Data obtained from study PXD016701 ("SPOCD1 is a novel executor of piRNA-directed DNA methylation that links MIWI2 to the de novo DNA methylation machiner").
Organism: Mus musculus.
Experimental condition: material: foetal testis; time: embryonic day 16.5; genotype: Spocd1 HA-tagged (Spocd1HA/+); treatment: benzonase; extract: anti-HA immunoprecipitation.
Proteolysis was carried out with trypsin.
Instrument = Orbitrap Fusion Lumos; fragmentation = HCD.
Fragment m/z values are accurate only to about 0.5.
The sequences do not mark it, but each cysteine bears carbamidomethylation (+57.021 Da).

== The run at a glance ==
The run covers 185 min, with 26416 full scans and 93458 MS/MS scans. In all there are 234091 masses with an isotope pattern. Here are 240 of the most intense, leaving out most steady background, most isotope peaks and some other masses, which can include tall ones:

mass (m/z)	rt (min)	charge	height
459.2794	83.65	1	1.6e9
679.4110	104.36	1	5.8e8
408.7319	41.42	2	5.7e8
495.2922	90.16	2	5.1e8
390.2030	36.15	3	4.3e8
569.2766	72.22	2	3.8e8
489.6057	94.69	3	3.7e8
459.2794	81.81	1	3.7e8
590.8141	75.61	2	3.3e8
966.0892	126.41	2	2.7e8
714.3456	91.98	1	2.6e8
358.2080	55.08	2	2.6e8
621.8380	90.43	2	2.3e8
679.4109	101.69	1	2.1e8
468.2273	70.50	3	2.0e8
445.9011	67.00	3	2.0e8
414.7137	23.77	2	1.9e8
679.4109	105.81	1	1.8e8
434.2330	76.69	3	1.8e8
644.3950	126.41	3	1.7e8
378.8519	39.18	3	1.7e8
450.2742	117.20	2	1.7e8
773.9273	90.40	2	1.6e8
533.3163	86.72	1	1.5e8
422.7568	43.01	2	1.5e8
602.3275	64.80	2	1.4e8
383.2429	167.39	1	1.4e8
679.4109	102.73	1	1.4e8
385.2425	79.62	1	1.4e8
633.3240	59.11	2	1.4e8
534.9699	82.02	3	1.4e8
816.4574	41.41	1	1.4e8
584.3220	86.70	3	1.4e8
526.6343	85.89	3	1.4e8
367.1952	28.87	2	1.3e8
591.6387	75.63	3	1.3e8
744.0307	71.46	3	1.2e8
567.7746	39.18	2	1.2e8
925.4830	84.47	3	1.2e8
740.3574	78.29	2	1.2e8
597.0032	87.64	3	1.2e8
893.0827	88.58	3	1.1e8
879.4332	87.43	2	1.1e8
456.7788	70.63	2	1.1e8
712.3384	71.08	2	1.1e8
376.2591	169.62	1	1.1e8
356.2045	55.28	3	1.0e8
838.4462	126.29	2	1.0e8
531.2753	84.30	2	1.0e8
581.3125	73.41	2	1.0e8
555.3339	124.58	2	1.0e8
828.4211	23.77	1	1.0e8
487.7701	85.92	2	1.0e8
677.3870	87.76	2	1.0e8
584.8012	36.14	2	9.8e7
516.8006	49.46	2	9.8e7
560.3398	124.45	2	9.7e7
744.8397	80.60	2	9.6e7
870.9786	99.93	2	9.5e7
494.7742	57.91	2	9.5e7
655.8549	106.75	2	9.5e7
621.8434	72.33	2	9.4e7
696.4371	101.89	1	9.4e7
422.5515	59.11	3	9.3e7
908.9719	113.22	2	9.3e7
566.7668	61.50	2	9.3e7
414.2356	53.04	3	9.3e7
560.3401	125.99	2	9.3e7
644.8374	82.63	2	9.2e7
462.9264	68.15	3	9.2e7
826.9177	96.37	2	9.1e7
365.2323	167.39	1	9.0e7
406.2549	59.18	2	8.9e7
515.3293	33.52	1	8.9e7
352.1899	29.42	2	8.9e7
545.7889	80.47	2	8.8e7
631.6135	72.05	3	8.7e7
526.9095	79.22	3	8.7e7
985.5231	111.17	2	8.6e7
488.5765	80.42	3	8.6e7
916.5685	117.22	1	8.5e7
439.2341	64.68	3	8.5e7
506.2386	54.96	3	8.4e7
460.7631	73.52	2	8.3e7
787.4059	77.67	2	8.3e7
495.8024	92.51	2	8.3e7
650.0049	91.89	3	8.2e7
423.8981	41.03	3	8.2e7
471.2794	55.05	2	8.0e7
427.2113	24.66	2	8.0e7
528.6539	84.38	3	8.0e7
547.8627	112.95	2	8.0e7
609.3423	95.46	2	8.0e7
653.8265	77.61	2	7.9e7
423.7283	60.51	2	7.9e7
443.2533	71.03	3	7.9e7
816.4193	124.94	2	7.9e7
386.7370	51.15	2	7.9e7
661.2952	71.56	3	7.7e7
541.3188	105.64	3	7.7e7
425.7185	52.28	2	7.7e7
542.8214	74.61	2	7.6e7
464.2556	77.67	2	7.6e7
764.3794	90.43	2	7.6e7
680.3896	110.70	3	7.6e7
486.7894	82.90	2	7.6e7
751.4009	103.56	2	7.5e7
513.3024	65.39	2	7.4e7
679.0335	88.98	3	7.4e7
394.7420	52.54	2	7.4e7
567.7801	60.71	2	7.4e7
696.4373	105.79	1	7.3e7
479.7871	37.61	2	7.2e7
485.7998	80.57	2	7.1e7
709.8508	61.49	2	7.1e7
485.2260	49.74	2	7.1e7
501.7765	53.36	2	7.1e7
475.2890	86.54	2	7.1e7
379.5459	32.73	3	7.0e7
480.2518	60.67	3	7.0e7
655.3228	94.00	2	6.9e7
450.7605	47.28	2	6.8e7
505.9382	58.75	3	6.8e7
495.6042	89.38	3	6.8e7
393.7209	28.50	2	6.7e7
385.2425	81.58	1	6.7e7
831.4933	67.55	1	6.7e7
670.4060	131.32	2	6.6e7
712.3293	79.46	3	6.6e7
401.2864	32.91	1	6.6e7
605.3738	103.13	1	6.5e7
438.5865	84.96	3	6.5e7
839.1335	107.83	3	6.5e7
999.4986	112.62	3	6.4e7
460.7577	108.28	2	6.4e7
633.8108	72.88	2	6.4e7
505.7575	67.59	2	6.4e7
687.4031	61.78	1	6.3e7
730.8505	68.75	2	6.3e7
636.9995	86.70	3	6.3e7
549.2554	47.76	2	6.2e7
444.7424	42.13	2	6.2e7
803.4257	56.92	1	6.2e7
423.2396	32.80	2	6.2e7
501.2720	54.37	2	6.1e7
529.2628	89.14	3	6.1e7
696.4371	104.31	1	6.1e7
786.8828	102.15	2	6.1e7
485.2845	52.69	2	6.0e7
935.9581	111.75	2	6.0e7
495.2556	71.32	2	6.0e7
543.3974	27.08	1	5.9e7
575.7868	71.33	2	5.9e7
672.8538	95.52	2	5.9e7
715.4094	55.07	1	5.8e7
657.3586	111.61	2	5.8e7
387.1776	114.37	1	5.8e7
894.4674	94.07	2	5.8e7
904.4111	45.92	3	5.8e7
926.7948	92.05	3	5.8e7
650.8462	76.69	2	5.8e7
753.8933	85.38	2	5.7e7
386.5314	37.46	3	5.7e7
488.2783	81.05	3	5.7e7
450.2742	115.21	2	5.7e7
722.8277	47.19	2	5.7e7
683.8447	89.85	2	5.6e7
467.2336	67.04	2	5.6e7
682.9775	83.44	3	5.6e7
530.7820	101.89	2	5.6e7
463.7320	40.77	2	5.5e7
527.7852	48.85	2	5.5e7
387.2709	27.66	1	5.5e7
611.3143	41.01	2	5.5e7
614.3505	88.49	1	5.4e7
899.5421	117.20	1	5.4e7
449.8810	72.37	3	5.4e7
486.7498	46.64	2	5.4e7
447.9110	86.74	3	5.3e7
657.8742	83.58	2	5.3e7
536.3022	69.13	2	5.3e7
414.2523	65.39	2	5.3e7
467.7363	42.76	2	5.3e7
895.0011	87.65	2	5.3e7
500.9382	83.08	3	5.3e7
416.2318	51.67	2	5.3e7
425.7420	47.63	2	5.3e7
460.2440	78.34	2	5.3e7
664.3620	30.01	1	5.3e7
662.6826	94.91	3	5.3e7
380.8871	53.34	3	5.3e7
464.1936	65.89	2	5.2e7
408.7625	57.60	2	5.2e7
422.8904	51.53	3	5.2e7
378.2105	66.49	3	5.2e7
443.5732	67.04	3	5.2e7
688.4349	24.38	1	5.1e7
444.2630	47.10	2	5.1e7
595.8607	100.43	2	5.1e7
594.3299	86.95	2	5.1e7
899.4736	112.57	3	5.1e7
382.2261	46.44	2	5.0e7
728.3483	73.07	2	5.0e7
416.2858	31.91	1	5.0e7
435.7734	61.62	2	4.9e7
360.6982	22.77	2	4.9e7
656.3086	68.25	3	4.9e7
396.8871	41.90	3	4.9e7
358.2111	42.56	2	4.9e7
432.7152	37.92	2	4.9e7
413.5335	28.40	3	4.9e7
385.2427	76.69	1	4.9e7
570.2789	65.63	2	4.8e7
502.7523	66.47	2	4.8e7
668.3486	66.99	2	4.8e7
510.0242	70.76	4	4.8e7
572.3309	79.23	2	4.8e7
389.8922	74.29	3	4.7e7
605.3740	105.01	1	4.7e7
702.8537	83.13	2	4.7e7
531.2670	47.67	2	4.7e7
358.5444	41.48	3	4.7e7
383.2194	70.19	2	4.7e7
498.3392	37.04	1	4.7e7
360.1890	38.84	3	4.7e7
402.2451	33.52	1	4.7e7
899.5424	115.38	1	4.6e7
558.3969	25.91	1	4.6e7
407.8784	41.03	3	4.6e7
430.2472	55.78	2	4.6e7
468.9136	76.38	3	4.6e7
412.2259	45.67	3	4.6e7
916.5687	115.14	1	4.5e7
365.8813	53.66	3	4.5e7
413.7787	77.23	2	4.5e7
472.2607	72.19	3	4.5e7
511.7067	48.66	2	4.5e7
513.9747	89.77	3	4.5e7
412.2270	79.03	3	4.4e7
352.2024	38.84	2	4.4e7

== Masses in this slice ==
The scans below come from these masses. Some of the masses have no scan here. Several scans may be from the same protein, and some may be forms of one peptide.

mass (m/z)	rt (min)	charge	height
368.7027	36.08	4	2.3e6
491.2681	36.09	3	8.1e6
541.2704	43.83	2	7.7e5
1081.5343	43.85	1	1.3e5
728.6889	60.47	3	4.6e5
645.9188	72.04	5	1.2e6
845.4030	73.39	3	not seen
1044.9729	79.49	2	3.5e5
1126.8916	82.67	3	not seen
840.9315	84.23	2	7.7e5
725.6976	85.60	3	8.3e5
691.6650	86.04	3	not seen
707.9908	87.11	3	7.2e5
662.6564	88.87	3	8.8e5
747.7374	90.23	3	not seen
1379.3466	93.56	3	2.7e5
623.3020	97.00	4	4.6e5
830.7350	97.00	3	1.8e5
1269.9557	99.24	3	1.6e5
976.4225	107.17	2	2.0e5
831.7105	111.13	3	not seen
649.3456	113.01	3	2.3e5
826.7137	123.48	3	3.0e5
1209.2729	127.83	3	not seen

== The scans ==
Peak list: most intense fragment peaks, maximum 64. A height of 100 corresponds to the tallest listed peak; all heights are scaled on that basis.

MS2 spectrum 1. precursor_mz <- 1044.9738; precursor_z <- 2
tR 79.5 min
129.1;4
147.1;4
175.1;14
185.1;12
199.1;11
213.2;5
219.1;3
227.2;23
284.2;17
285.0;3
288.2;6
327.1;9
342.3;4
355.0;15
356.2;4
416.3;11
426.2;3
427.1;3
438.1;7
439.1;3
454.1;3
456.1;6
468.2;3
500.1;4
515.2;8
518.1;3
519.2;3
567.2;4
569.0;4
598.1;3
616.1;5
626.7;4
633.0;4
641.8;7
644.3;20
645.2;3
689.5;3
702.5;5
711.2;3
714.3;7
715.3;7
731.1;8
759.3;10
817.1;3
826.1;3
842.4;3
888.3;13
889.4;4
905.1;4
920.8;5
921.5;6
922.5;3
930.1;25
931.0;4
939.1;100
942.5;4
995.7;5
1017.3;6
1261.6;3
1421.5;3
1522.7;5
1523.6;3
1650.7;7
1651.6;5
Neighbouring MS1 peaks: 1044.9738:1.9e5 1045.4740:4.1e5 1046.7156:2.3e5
Annotation: 175.1 [y1], 288.2 [y2], 416.3 [y3], 515.2 [y4], 644.3 [y5], 759.3 [y6], 888.3 [y7], 1017.3 [y8], 1261.6 [y10], 1421.5 [y11], 711.2 [y11^2], 1522.7 [y12], 1650.7 [y14], 826.1 [y14^2], 939.1 [y16^2], 213.2 [b2], 567.2 [b6], 930.1 [y16-H2O^2], 185.1 [a2], 468.2 [a5], 645.2 [y5 iso1], 889.4 [y7 iso1], 1523.6 [y12 iso1], 1651.6 [y14 iso1]
Likeliest peptide: VLPEGATCDEEEDEVQLR
Est. probability: 99%
Protein: Histone-lysine N-methyltransferase 2B (Kmt2b, O08550)

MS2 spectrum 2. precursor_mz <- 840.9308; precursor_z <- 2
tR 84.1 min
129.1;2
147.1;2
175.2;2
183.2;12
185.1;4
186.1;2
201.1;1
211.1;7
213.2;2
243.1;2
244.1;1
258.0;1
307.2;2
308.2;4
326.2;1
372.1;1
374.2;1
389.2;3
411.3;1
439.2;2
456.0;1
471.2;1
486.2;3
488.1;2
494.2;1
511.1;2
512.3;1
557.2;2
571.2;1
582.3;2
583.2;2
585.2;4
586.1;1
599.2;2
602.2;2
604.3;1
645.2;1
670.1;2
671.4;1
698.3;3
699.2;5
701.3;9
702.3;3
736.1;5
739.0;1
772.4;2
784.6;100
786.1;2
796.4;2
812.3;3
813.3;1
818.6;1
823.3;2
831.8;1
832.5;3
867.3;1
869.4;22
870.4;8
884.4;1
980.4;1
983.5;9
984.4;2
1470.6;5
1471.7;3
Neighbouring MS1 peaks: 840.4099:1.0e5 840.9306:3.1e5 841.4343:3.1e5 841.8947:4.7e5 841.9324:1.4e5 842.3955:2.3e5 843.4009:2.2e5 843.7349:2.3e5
Annotation: 389.2 [y3], 701.3 [y7], 772.4 [y8], 869.4 [y9], 983.5 [y10], 1470.6 [y14], 736.1 [y14^2], 784.6 [y15^2], 211.1 [b2], 308.2 [b3], 698.3 [b6], 812.3 [b7], 980.4 [b9], 183.2 [a2], 702.3 [y7 iso1], 813.3 [b7 iso1], 870.4 [y9 iso1], 984.4 [y10 iso1], 1471.7 [y14 iso1]
Likeliest peptide: LPPMCVNPAPGGTITR
Est. probability: 99%
Protein: ATP-dependent RNA helicase DHX30 (Dhx30, Q99PU8)

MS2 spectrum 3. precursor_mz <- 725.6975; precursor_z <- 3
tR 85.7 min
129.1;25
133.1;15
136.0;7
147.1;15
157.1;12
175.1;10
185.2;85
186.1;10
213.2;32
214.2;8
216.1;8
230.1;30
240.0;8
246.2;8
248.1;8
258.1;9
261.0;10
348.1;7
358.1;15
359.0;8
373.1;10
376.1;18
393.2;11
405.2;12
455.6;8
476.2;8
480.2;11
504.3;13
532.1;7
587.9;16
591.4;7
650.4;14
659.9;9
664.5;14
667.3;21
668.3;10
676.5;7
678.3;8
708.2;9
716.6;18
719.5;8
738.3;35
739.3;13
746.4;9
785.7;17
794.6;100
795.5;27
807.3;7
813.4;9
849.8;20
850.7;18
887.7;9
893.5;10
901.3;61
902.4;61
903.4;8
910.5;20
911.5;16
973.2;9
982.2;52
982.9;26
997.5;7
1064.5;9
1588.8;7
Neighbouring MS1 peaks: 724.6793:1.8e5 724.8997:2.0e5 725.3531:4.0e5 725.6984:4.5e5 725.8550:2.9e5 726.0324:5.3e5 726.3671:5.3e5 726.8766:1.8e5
Annotation: 147.1 [y1], 246.2 [y2], 393.2 [y3], 480.2 [y4], 650.4 [y6], 813.4 [y7], 910.5 [y8], 997.5 [y9], 664.5 [y12^2], 746.4 [y13^2], 794.6 [y14^2], 982.2 [y17^2], 213.2 [b2], 373.1 [b3], 532.1 [b9^2], 129.1 [y1-H2O], 973.2 [y17-H2O^2], 667.3 [b6-H2O], 185.2 [a2], 136.0 [immonium Y], 668.3 [b6-H2O iso1]
Likeliest peptide: IVCSQPYSKDSPYGLSFVK
Est. probability: 99%
Protein: DNA repair protein XRCC1 (Xrcc1, Q60596)

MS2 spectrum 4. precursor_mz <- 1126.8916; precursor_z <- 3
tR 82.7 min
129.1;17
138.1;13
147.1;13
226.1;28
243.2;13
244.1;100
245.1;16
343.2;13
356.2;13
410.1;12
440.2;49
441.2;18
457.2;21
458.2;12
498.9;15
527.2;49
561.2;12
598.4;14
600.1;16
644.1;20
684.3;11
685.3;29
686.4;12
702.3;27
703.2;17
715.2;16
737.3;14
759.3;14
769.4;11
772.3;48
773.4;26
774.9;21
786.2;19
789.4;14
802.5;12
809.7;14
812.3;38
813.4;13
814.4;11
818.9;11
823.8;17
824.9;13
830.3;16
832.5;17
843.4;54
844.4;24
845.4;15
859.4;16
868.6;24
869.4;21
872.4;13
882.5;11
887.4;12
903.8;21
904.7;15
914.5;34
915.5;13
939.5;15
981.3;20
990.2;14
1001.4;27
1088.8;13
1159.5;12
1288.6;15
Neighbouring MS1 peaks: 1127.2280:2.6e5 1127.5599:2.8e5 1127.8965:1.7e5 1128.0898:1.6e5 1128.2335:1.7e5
Annotation: 147.1 [y1], 244.1 [y2], 343.2 [y3], 440.2 [y4], 527.2 [y5], 598.4 [y6], 685.3 [y7], 772.3 [y8], 843.4 [y9], 914.5 [y10], 1001.4 [y11], 1159.5 [y13], 356.2 [b3], 457.2 [b4], 702.3 [b7], 789.4 [b8], 868.6 [b18^2], 903.8 [b19^2], 990.2 [b21^2], 226.1 [y2-H2O], 684.3 [b7-H2O], 872.4 [b9-H2O], 859.4 [b18-H2O^2], 939.5 [y20^2 or b20^2], 441.2 [y4 iso1], 686.4 [y7 iso1], 773.4 [y8 iso1], 844.4 [y9 iso1], 915.5 [y10 iso1]
Likeliest peptide: INKTSSASTSDPAGPSYAAATLQASSAASSASPVPK
Est. probability: 99%
Protein: DNA repair protein XRCC1 (Xrcc1, Q60596)

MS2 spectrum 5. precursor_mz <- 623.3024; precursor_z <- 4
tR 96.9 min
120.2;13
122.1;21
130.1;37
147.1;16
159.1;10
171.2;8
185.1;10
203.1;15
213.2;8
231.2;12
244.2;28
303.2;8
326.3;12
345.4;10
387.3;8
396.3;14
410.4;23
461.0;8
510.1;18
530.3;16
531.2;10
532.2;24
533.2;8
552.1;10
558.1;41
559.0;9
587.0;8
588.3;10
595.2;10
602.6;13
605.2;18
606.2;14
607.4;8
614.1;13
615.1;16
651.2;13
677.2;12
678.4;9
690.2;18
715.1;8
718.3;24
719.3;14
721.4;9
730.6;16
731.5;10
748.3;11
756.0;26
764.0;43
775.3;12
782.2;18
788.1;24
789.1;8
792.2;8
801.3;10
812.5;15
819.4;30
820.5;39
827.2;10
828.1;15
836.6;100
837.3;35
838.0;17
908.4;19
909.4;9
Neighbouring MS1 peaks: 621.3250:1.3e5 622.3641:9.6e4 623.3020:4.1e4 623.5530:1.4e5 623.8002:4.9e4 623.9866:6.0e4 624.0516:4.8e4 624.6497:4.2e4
Annotation: 147.1 [y1], 244.2 [y2], 530.3 [y5], 748.3 [y7], 908.4 [y8], 730.6 [y13^2], 788.1 [y14^2], 836.6 [y15^2], 558.1 [y15^3], 532.2 [b4], 718.3 [b5], 819.4 [b6], 410.4 [b6^2], 130.1 [y1-NH3], 303.2 [b2-NH3], 120.2 [immonium F], 159.1 [immonium W], 533.2 [b4 iso1], 719.3 [b5 iso1], 909.4 [y8 iso1]
Likeliest peptide: YRPDWTPDSTHLICAFANTPK
Est. probability: 99%
Protein: DNA repair protein XRCC1 (Xrcc1, Q60596)

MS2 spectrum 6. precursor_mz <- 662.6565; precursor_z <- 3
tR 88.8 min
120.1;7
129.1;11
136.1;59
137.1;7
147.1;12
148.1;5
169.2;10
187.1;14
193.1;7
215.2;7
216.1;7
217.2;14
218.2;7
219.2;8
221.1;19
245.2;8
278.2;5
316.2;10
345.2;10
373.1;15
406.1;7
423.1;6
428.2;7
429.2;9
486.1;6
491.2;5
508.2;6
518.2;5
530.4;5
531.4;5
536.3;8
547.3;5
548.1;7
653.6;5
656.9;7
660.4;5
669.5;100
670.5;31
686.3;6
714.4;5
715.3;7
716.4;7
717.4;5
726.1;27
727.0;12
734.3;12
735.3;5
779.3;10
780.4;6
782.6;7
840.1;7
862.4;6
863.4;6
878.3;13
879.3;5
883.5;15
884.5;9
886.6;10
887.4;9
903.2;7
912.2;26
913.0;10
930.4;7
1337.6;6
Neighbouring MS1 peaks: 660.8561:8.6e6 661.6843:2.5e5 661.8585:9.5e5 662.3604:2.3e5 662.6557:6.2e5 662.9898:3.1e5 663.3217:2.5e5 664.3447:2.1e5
Annotation: 147.1 [y1], 278.2 [y2], 406.1 [y3], 779.3 [y6], 878.3 [y7], 547.3 [y9^2], 1337.6 [y11], 669.5 [y11^2], 726.1 [y12^2], 840.1 [y14^2], 883.5 [y15^2], 912.2 [y16^2], 221.1 [b2], 423.1 [b4], 536.3 [b5], 129.1 [y1-H2O], 660.4 [y11-H2O^2], 193.1 [a2], 508.2 [a5], 656.9 [precursor-H2O^3], 120.1 [immonium F], 136.1 [immonium Y], 879.3 [y7 iso1]
Likeliest peptide: YGSDIIPFSKVDEEQMK
Est. probability: 99%
Protein: X-ray repair cross-complementing protein 5 (Xrcc5, P27641)

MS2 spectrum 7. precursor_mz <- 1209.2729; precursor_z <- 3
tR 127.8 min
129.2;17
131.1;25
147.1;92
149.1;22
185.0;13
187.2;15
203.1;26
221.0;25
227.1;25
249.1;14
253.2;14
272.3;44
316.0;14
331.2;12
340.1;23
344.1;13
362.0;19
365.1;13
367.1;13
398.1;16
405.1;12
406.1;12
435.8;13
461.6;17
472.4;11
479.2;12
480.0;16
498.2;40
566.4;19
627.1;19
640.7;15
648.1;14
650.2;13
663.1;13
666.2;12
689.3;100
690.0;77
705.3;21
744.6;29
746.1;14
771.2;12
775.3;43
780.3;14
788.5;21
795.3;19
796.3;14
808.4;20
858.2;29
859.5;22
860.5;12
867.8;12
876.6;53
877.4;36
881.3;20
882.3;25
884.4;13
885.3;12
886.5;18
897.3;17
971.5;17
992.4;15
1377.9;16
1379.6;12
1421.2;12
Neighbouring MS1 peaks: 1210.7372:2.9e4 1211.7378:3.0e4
Annotation: 272.3 [y2], 498.2 [y4], 627.1 [y5], 795.3 [y7], 398.1 [y7^2], 882.3 [y8], 640.7 [y12^2], 689.3 [y13^2], 406.1 [b3], 705.3 [b6], 249.1 [a2]
Likeliest peptide: IYESVLTPPPLGALETPEPELPPADDSPAEPEPR isolated at M+2
Est. probability: 90%
Protein: Histone-lysine N-methyltransferase 2B (Kmt2b, O08550)

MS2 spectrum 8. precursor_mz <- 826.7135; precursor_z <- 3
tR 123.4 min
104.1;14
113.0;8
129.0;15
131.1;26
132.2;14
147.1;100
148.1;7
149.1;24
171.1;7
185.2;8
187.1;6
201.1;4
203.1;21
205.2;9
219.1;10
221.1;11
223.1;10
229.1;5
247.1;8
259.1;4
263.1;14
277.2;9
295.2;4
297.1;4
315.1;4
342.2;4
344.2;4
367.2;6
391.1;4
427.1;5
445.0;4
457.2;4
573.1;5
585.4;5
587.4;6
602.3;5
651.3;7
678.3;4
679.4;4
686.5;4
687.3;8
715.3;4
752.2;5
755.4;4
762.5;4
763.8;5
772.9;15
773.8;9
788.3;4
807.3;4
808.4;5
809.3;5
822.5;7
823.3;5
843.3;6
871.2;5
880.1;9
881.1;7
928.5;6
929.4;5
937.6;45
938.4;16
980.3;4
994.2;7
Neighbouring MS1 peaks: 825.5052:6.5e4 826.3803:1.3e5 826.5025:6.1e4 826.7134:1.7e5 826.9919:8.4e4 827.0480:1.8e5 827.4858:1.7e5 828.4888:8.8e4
Annotation: 263.1 [y2], 315.1 [b3], 687.3 [b6], 651.3 [b12^2], 715.3 [b14^2], 772.9 [b15^2], 822.5 [b16^2], 880.1 [b17^2], 937.6 [b18^2], 994.2 [b19^2], 104.1 [immonium M]
Likeliest peptide: DKAKEDTTGPEEAGDVDDLLDMI isolated at M+1
Est. probability: 99%
Protein: X-ray repair cross-complementing protein 5 (Xrcc5, P27641)

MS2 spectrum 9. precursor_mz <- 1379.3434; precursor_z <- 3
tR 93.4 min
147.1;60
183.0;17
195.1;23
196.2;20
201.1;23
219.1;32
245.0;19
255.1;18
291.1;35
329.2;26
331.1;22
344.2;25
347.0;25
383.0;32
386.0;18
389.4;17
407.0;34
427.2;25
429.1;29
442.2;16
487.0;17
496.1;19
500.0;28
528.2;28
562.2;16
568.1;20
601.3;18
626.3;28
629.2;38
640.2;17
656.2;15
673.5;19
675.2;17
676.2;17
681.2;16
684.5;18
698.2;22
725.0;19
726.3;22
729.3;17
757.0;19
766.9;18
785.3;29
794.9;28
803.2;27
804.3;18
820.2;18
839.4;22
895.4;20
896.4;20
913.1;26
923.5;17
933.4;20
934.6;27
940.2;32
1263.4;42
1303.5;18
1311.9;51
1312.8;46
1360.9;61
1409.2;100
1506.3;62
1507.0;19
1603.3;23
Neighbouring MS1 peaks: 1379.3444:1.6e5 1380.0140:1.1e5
Annotation: 147.1 [y1], 347.0 [y3], 562.2 [y5], 933.4 [y8], 673.5 [y12^2], 1263.4 [y23^2], 1311.9 [y24^2], 1360.9 [y25^2], 1409.2 [y26^2], 940.2 [y26^3], 1506.3 [y28^2], 1603.3 [y30^2], 429.1 [b4], 528.2 [b5], 629.2 [b6], 803.2 [b8], 201.1 [y2-NH3], 698.2 [b7-H2O], 785.3 [b8-H2O], 601.3 [a6], 329.2 [y3-H2O or y6-H2O^2]
Likeliest peptide: ALDEVTSSQPPPPPPPPPPTQEAQ[+0.9840]ETTPSLDEELSKEAK
Est. probability: 40%
Runners-up: ALDEVTSSQPPPPPPPPPPTQ[+0.9840]EAQETTPSLDEELSKEAK 35%; other 25%
Protein: Drebrin (Dbn1, Q9QXS6), if the peptide is right

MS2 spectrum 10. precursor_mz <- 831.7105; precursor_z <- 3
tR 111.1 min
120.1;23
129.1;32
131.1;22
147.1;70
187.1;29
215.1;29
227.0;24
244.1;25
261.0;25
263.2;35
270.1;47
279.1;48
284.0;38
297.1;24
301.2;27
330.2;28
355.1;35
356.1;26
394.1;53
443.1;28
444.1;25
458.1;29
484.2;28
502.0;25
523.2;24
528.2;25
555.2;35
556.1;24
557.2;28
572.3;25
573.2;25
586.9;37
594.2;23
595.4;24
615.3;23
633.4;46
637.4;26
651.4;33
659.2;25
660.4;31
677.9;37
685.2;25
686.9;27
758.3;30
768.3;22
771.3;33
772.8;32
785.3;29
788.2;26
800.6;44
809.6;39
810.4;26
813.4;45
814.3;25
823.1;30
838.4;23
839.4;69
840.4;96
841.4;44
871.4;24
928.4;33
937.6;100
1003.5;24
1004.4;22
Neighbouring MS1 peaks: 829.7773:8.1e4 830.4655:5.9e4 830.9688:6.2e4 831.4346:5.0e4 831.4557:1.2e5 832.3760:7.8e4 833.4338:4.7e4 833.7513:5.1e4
Annotation: 279.1 [y2], 394.1 [y3], 244.1 [b2], 443.1 [b4], 572.3 [b5], 586.9 [b11^2], 651.4 [b12^2], 686.9 [b13^2], 772.8 [b15^2], 937.6 [b18^2], 261.0 [y2-H2O], 297.1 [b3-H2O], 788.2 [b7 or b22^3], 928.4 [b9-H2O or b18-H2O^2]
Likeliest peptide: DKAKEDTTGPEEAGDVDDLLDM[+15.9949]I
Est. probability: 99%
Protein: X-ray repair cross-complementing protein 5 (Xrcc5, P27641)

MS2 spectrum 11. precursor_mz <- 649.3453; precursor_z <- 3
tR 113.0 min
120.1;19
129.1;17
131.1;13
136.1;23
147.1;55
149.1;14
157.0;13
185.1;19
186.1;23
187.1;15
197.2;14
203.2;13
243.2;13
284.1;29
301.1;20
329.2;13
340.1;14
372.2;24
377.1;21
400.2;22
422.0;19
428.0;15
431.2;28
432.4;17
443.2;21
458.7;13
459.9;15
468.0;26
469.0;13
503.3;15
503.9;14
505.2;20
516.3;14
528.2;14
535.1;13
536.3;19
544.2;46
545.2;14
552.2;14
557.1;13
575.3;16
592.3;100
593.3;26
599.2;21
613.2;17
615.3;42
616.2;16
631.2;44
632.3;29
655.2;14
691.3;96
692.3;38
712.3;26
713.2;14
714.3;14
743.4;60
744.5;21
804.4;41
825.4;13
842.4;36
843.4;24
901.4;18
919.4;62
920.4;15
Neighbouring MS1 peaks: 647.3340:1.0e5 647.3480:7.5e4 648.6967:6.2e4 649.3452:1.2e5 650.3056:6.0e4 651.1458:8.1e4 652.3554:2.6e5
Annotation: 147.1 [y1], 377.1 [y3], 505.2 [y4], 592.3 [y5], 691.3 [y6], 804.4 [y7], 919.4 [y8], 185.1 [b2], 284.1 [b3], 431.2 [b4], 544.2 [b5], 615.3 [b6], 743.4 [b7], 842.4 [b8], 129.1 [y1-H2O], 901.4 [y8-H2O], 825.4 [b8-NH3], 157.0 [a2], 120.1 [immonium F], 545.2 [b5 iso1], 593.3 [y5 iso1], 616.2 [b6 iso1], 692.3 [y6 iso1], 744.5 [b7 iso1], 843.4 [b8 iso1], 920.4 [y8 iso1]
Likeliest peptide: SPVFIAQVGQDLVSQTEK
Est. probability: 99%
Protein: G protein-coupled receptor kinase 5 (Grk5, Q8VEB1)

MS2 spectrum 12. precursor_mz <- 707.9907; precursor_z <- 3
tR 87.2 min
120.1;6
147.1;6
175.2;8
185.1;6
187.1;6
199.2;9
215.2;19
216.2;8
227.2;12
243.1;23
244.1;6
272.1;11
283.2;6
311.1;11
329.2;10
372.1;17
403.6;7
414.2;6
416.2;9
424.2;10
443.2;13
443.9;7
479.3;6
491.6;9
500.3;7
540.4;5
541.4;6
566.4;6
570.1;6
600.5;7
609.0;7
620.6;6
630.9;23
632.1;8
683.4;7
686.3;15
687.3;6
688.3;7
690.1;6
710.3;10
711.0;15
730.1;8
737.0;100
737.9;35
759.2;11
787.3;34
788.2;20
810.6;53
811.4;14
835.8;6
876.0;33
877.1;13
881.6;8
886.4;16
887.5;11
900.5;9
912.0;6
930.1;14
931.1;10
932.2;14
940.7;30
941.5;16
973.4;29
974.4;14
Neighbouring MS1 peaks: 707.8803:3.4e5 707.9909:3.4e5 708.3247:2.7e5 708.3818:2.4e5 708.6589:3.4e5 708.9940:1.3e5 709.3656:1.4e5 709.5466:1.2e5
Annotation: 175.2 [y1], 416.2 [y4], 566.4 [y10^2], 630.9 [y11^2], 688.3 [y12^2], 737.0 [y13^2], 810.6 [y14^2], 876.0 [y15^2], 940.7 [y16^2], 243.1 [b2], 372.1 [b3], 973.4 [b8-H2O], 787.3 [b13-H2O^2], 930.1 [b16-H2O^2], 215.2 [a2], 120.1 [immonium F]
Likeliest peptide: LEEMFPDEMDTPRDVAAR
Est. probability: 99%
Protein: Pre-rRNA-processing protein TSR1 homolog (Tsr1, Q5SWD9)

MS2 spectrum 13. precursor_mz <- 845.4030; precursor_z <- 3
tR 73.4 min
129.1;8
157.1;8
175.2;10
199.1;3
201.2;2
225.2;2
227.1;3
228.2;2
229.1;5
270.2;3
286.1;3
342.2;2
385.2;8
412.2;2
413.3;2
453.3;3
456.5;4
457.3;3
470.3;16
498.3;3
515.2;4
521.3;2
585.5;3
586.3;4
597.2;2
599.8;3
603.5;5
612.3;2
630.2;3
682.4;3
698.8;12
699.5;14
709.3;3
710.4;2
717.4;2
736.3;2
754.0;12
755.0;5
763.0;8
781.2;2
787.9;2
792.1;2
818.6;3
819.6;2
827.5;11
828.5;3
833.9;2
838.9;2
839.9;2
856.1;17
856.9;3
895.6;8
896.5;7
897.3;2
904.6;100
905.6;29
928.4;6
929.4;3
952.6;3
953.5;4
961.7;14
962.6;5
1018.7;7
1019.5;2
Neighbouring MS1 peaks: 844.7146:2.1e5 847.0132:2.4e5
Annotation: 175.2 [y1], 515.2 [y4], 698.8 [y12^2], 763.0 [y13^2], 827.5 [y14^2], 856.1 [y15^2], 904.6 [y16^2], 961.7 [y17^2], 270.2 [b3], 385.2 [b4], 612.3 [b6], 754.0 [y13-H2O^2], 129.1 [a2], 470.3 [a5]
Likeliest peptide: GVLDLNNPGEQPEEESPGRPQDR isolated at M+1
Est. probability: 99%
Protein: Histone-lysine N-methyltransferase 2B (Kmt2b, O08550)

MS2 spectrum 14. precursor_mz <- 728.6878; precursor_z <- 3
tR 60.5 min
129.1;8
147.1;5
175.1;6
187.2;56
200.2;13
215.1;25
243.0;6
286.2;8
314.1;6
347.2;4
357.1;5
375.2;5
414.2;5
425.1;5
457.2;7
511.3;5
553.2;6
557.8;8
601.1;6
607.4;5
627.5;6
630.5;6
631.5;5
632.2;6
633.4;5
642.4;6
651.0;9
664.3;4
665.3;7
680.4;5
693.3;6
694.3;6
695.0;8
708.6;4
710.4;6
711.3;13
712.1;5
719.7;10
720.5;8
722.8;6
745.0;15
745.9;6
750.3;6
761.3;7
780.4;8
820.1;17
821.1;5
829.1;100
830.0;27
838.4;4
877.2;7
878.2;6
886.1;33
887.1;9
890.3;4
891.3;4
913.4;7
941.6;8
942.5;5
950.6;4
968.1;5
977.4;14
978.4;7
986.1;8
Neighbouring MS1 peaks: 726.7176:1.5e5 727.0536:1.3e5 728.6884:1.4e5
Annotation: 175.1 [y1], 375.2 [y3], 632.2 [y6], 761.3 [y7], 890.3 [y8], 977.4 [y9], 557.8 [y10^2], 651.0 [y12^2], 745.0 [y14^2], 829.1 [y16^2], 886.1 [y17^2], 215.1 [b2], 286.2 [b3], 414.2 [b4], 820.1 [y16-H2O^2], 187.2 [a2], 978.4 [y9 iso1]
Likeliest peptide: TLAQNPATSSVHSEEGAESIR
Est. probability: 99%
Protein: AP-5 complex subunit zeta-1 (Ap5z1, Q3U829)

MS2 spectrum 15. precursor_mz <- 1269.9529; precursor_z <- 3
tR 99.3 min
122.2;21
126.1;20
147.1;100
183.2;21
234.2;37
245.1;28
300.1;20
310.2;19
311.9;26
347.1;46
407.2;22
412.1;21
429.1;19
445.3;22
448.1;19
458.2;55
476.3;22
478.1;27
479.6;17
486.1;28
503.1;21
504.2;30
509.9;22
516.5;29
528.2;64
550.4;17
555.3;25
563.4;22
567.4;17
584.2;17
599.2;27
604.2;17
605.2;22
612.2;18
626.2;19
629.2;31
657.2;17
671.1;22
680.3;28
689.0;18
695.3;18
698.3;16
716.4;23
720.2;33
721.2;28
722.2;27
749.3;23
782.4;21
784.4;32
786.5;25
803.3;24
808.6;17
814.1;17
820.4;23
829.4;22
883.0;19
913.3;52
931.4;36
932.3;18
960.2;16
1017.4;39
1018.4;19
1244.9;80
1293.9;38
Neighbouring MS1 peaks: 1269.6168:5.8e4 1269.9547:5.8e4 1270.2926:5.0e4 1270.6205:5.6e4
Annotation: 147.1 [y1], 234.2 [y2], 347.1 [y3], 476.3 [y4], 605.2 [y5], 720.2 [y6], 1017.4 [y9], 1244.9 [y23^2], 300.1 [b3], 429.1 [b4], 528.2 [b5], 629.2 [b6], 716.4 [b7], 803.3 [b8], 931.4 [b9], 458.2 [y4-H2O], 698.3 [b7-H2O], 913.3 [b9-H2O], 932.3 [b9 iso1], 1018.4 [y9 iso1]
Likeliest peptide: ALDEVTSSQPPPPPPPPPPTQEAQETTPSLDEELSK isolated at M+1
Est. probability: 70%
Runners-up: ALDEVTSSQPPPPPPPPPPTQEAQ[+0.9840]ETTPSLDEELSK 10%; ALDEVTSSQPPPPPPPPPPTQ[+0.9840]EAQETTPSLDEELSK 10%
Protein: Drebrin (Dbn1, Q9QXS6)

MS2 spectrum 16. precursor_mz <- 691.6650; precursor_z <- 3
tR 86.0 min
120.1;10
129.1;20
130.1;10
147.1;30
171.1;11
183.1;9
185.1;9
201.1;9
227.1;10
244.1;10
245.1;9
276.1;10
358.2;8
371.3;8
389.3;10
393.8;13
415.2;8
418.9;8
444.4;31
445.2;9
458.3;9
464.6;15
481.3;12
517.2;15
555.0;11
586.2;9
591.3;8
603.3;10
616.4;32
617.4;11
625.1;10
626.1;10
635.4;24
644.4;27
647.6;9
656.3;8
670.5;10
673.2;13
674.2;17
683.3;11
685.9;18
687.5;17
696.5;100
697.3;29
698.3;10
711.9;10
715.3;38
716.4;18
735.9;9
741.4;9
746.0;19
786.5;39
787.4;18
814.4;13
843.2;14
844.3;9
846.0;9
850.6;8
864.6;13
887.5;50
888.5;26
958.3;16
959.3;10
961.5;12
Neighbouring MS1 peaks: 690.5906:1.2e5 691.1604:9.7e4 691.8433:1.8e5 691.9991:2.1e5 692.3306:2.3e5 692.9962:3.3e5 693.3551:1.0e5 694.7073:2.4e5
Annotation: 147.1 [y1], 276.1 [y2], 389.3 [y3], 517.2 [y4], 616.4 [y5], 715.3 [y6], 358.2 [y6^2], 786.5 [y7], 393.8 [y7^2], 887.5 [y8], 444.4 [y8^2], 625.1 [b5], 843.2 [b7], 958.3 [b8], 644.4 [b11^2], 685.9 [precursor-H2O^3], 617.4 [y5 iso1], 716.4 [y6 iso1], 787.4 [y7 iso1], 844.3 [b7 iso1], 888.5 [y8 iso1], 959.3 [b8 iso1]
Likeliest peptide: [+42.0106]-SDQDHSMDEVTAVVKIEK
Est. probability: 99%
Protein: Transcription factor Sp1 (Sp1, O89090)

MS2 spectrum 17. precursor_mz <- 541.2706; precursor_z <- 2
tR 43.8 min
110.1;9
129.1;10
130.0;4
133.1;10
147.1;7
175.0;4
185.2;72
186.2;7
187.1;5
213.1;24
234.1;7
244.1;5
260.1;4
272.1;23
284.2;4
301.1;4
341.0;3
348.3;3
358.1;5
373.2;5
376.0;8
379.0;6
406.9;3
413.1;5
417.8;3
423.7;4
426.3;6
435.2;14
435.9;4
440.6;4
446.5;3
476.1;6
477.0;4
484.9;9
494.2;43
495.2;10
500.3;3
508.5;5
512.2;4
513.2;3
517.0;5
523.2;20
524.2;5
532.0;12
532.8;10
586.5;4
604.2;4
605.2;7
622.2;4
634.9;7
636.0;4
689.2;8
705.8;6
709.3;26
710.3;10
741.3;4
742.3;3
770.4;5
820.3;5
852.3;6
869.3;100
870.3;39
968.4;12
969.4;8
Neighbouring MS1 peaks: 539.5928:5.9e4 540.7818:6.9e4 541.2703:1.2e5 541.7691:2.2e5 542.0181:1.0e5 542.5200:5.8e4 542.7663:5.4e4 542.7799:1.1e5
Compared with scan 3, the neutral mass is about 1093.54 Da lighter. Shared peaks include that scan's b2, b3 and y1. Moved by the same mass, divided by the ion's charge: scan 3's y17^2 to 435.2 (y7^2 here).
Annotation: 147.1 [y1], 234.1 [y2], 494.2 [y4], 709.3 [y6], 869.3 [y7], 435.2 [y7^2], 968.4 [y8], 484.9 [y8^2], 213.1 [b2], 373.2 [b3], 129.1 [y1-H2O], 604.2 [y5-H2O], 605.2 [y5-NH3], 852.3 [y7-NH3], 185.2 [a2], 495.2 [y4 iso1], 710.3 [y6 iso1], 870.3 [y7 iso1], 969.4 [y8 iso1]
Likeliest peptide: IVCSQPYSK
Est. probability: 99%
Protein: DNA repair protein XRCC1 (Xrcc1, Q60596)

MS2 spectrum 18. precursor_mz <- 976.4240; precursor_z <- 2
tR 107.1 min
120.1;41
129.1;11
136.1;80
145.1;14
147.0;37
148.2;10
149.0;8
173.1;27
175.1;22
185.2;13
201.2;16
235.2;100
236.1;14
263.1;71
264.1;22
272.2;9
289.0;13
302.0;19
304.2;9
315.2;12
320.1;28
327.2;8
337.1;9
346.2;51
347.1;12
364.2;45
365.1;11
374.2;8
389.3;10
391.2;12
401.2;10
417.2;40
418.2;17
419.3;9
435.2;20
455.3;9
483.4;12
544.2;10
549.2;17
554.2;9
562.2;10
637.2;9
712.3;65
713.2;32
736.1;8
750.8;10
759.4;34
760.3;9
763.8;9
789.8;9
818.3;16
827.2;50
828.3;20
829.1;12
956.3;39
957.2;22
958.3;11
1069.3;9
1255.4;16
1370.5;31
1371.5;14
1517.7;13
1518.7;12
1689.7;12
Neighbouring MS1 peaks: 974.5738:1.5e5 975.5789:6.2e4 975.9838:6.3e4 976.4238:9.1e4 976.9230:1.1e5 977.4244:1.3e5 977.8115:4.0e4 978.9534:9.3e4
Annotation: 175.1 [y1], 304.2 [y2], 418.2 [y3], 549.2 [y4], 712.3 [y5], 827.2 [y6], 956.3 [y7], 1255.4 [y10], 1370.5 [y11], 759.4 [y12^2], 1689.7 [y14], 263.1 [b2], 364.2 [b3], 435.2 [b4], 401.2 [y3-NH3], 346.2 [b3-H2O], 417.2 [b4-H2O], 235.2 [a2], 554.2 [a5], 120.1 [immonium F], 365.1 [b3 iso1], 713.2 [y5 iso1], 828.3 [y6 iso1], 957.2 [y7 iso1], 1371.5 [y11 iso1]
Likeliest peptide: YVTAFN[+0.9840]GELEDYMNER
Est. probability: 90%
Protein: DNA repair protein XRCC1 (Xrcc1, Q60596)

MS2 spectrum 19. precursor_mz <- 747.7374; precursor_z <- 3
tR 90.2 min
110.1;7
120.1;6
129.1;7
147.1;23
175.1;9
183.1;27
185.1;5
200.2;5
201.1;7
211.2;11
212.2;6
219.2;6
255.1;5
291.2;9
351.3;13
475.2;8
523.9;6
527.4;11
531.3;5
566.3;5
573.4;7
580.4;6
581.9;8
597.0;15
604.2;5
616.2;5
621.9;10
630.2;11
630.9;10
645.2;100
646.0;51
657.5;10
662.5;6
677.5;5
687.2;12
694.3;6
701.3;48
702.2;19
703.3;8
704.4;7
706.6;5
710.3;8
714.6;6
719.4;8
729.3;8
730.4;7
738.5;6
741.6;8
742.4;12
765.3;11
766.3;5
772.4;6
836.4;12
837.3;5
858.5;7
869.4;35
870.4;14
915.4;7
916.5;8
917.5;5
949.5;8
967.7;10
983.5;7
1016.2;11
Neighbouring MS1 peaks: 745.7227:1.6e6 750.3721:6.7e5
Against scan 2, this peptide measures about 560.34 Da heavier. Shared peaks include that scan's b2, y7, y8 and y9. Shifted by that mass, divided by the ion's charge: scan 2's y14^2 to 1016.2 (y19^2 here).
Annotation: 175.1 [y1], 604.2 [y6], 701.3 [y7], 351.3 [y7^2], 772.4 [y8], 869.4 [y9], 621.9 [y12^2], 967.7 [y18^2], 645.2 [y18^3], 1016.2 [y19^2], 211.2 [b2], 580.4 [b10^2], 630.2 [b11^2], 657.5 [b6-NH3], 183.1 [a2], 687.2 [b12^2 or y13^2], 702.2 [y7 iso1], 870.4 [y9 iso1]
Likeliest peptide: LPPPRLPPMCVNPAPGGTITR
Est. probability: 99%
Protein: ATP-dependent RNA helicase DHX30 (Dhx30, Q99PU8)

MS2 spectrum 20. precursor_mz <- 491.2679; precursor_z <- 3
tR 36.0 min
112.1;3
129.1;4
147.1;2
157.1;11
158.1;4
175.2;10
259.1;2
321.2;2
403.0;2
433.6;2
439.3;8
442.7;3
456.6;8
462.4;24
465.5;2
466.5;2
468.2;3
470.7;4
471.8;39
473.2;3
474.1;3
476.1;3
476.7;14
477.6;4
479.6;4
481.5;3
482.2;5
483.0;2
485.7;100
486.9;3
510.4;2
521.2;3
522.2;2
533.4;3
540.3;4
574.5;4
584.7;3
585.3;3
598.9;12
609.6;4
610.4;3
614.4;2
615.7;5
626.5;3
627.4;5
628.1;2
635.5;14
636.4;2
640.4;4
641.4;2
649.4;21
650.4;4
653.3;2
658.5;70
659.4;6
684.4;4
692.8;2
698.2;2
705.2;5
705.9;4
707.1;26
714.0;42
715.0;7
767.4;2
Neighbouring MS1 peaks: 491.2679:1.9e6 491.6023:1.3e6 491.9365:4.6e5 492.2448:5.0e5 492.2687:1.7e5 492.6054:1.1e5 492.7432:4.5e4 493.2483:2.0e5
Annotation: 175.2 [y1], 658.5 [y10^2], 540.3 [b4], 585.3 [b9^2], 635.5 [b5-H2O], 129.1 [a1], 157.1 [y1-H2O or b2^2], 649.4 [b10^2 or y10-H2O^2], 636.4 [b5-H2O iso1]
Likeliest peptide: RRQVLMEQQQR
Est. probability: 90%
Protein: Intersectin-2 (Itsn2, Q9Z0R6)

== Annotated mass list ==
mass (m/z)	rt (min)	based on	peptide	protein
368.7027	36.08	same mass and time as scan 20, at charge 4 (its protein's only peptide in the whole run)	RRQVLMEQQQR	Itsn2 (rests on one peptide)
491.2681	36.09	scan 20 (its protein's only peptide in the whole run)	RRQVLMEQQQR	Itsn2 (rests on one peptide)
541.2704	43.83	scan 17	IVCSQPYSK	Xrcc1
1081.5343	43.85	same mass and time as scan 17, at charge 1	IVCSQPYSK	Xrcc1
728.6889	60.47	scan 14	TLAQNPATSSVHSEEGAESIR	Ap5z1
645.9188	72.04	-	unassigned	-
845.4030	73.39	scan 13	GVLDLNNPGEQPEEESPGRPQDR isolated at M+1	Kmt2b
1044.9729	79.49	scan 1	VLPEGATCDEEEDEVQLR	Kmt2b
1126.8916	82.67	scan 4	INKTSSASTSDPAGPSYAAATLQASSAASSASPVPK	Xrcc1
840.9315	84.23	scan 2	LPPMCVNPAPGGTITR	Dhx30
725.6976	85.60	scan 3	IVCSQPYSKDSPYGLSFVK	Xrcc1
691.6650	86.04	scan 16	[+42.0106]-SDQDHSMDEVTAVVKIEK	Sp1
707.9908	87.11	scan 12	LEEMFPDEMDTPRDVAAR	Tsr1
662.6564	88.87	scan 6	YGSDIIPFSKVDEEQMK	Xrcc5
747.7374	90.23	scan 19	LPPPRLPPMCVNPAPGGTITR	Dhx30
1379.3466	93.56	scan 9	ALDEVTSSQPPPPPPPPPPTQEAQ[+0.9840]ETTPSLDEELSKEAK (only a guess)	Dbn1, if the peptide is right
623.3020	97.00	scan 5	YRPDWTPDSTHLICAFANTPK	Xrcc1
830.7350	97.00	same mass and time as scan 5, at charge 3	YRPDWTPDSTHLICAFANTPK	Xrcc1
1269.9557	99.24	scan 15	ALDEVTSSQPPPPPPPPPPTQEAQETTPSLDEELSK isolated at M+1 (modification uncertain)	Dbn1
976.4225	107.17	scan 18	YVTAFN[+0.9840]GELEDYMNER	Xrcc1
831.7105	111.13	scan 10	DKAKEDTTGPEEAGDVDDLLDM[+15.9949]I	Xrcc5
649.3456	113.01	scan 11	SPVFIAQVGQDLVSQTEK	Grk5
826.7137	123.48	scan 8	DKAKEDTTGPEEAGDVDDLLDMI isolated at M+1	Xrcc5
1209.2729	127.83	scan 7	IYESVLTPPPLGALETPEPELPPADDSPAEPEPR isolated at M+2	Kmt2b

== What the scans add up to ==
- Scans 1, 7 and 13: 3 peptides of Histone-lysine N-methyltransferase 2B (Kmt2b, O08550). These scans cover residues 668-701, 2331-2353 and 2531-2548 of its 2713 residues.
- Scans 2 and 19: 2 peptides of ATP-dependent RNA helicase DHX30 (Dhx30, Q99PU8). These scans cover residues 44-64 of its 1217 residues.
- Scans 3, 4, 5, 17 and 18: 5 peptides of DNA repair protein XRCC1 (Xrcc1, Q60596). These scans cover residues 132-150, 197-232, 349-369 and 563-578 of its 631 residues.
- Scans 6, 8 and 10: 2 peptides of X-ray repair cross-complementing protein 5 (Xrcc5, P27641). These scans cover residues 316-332 and 710-732 of its 732 residues.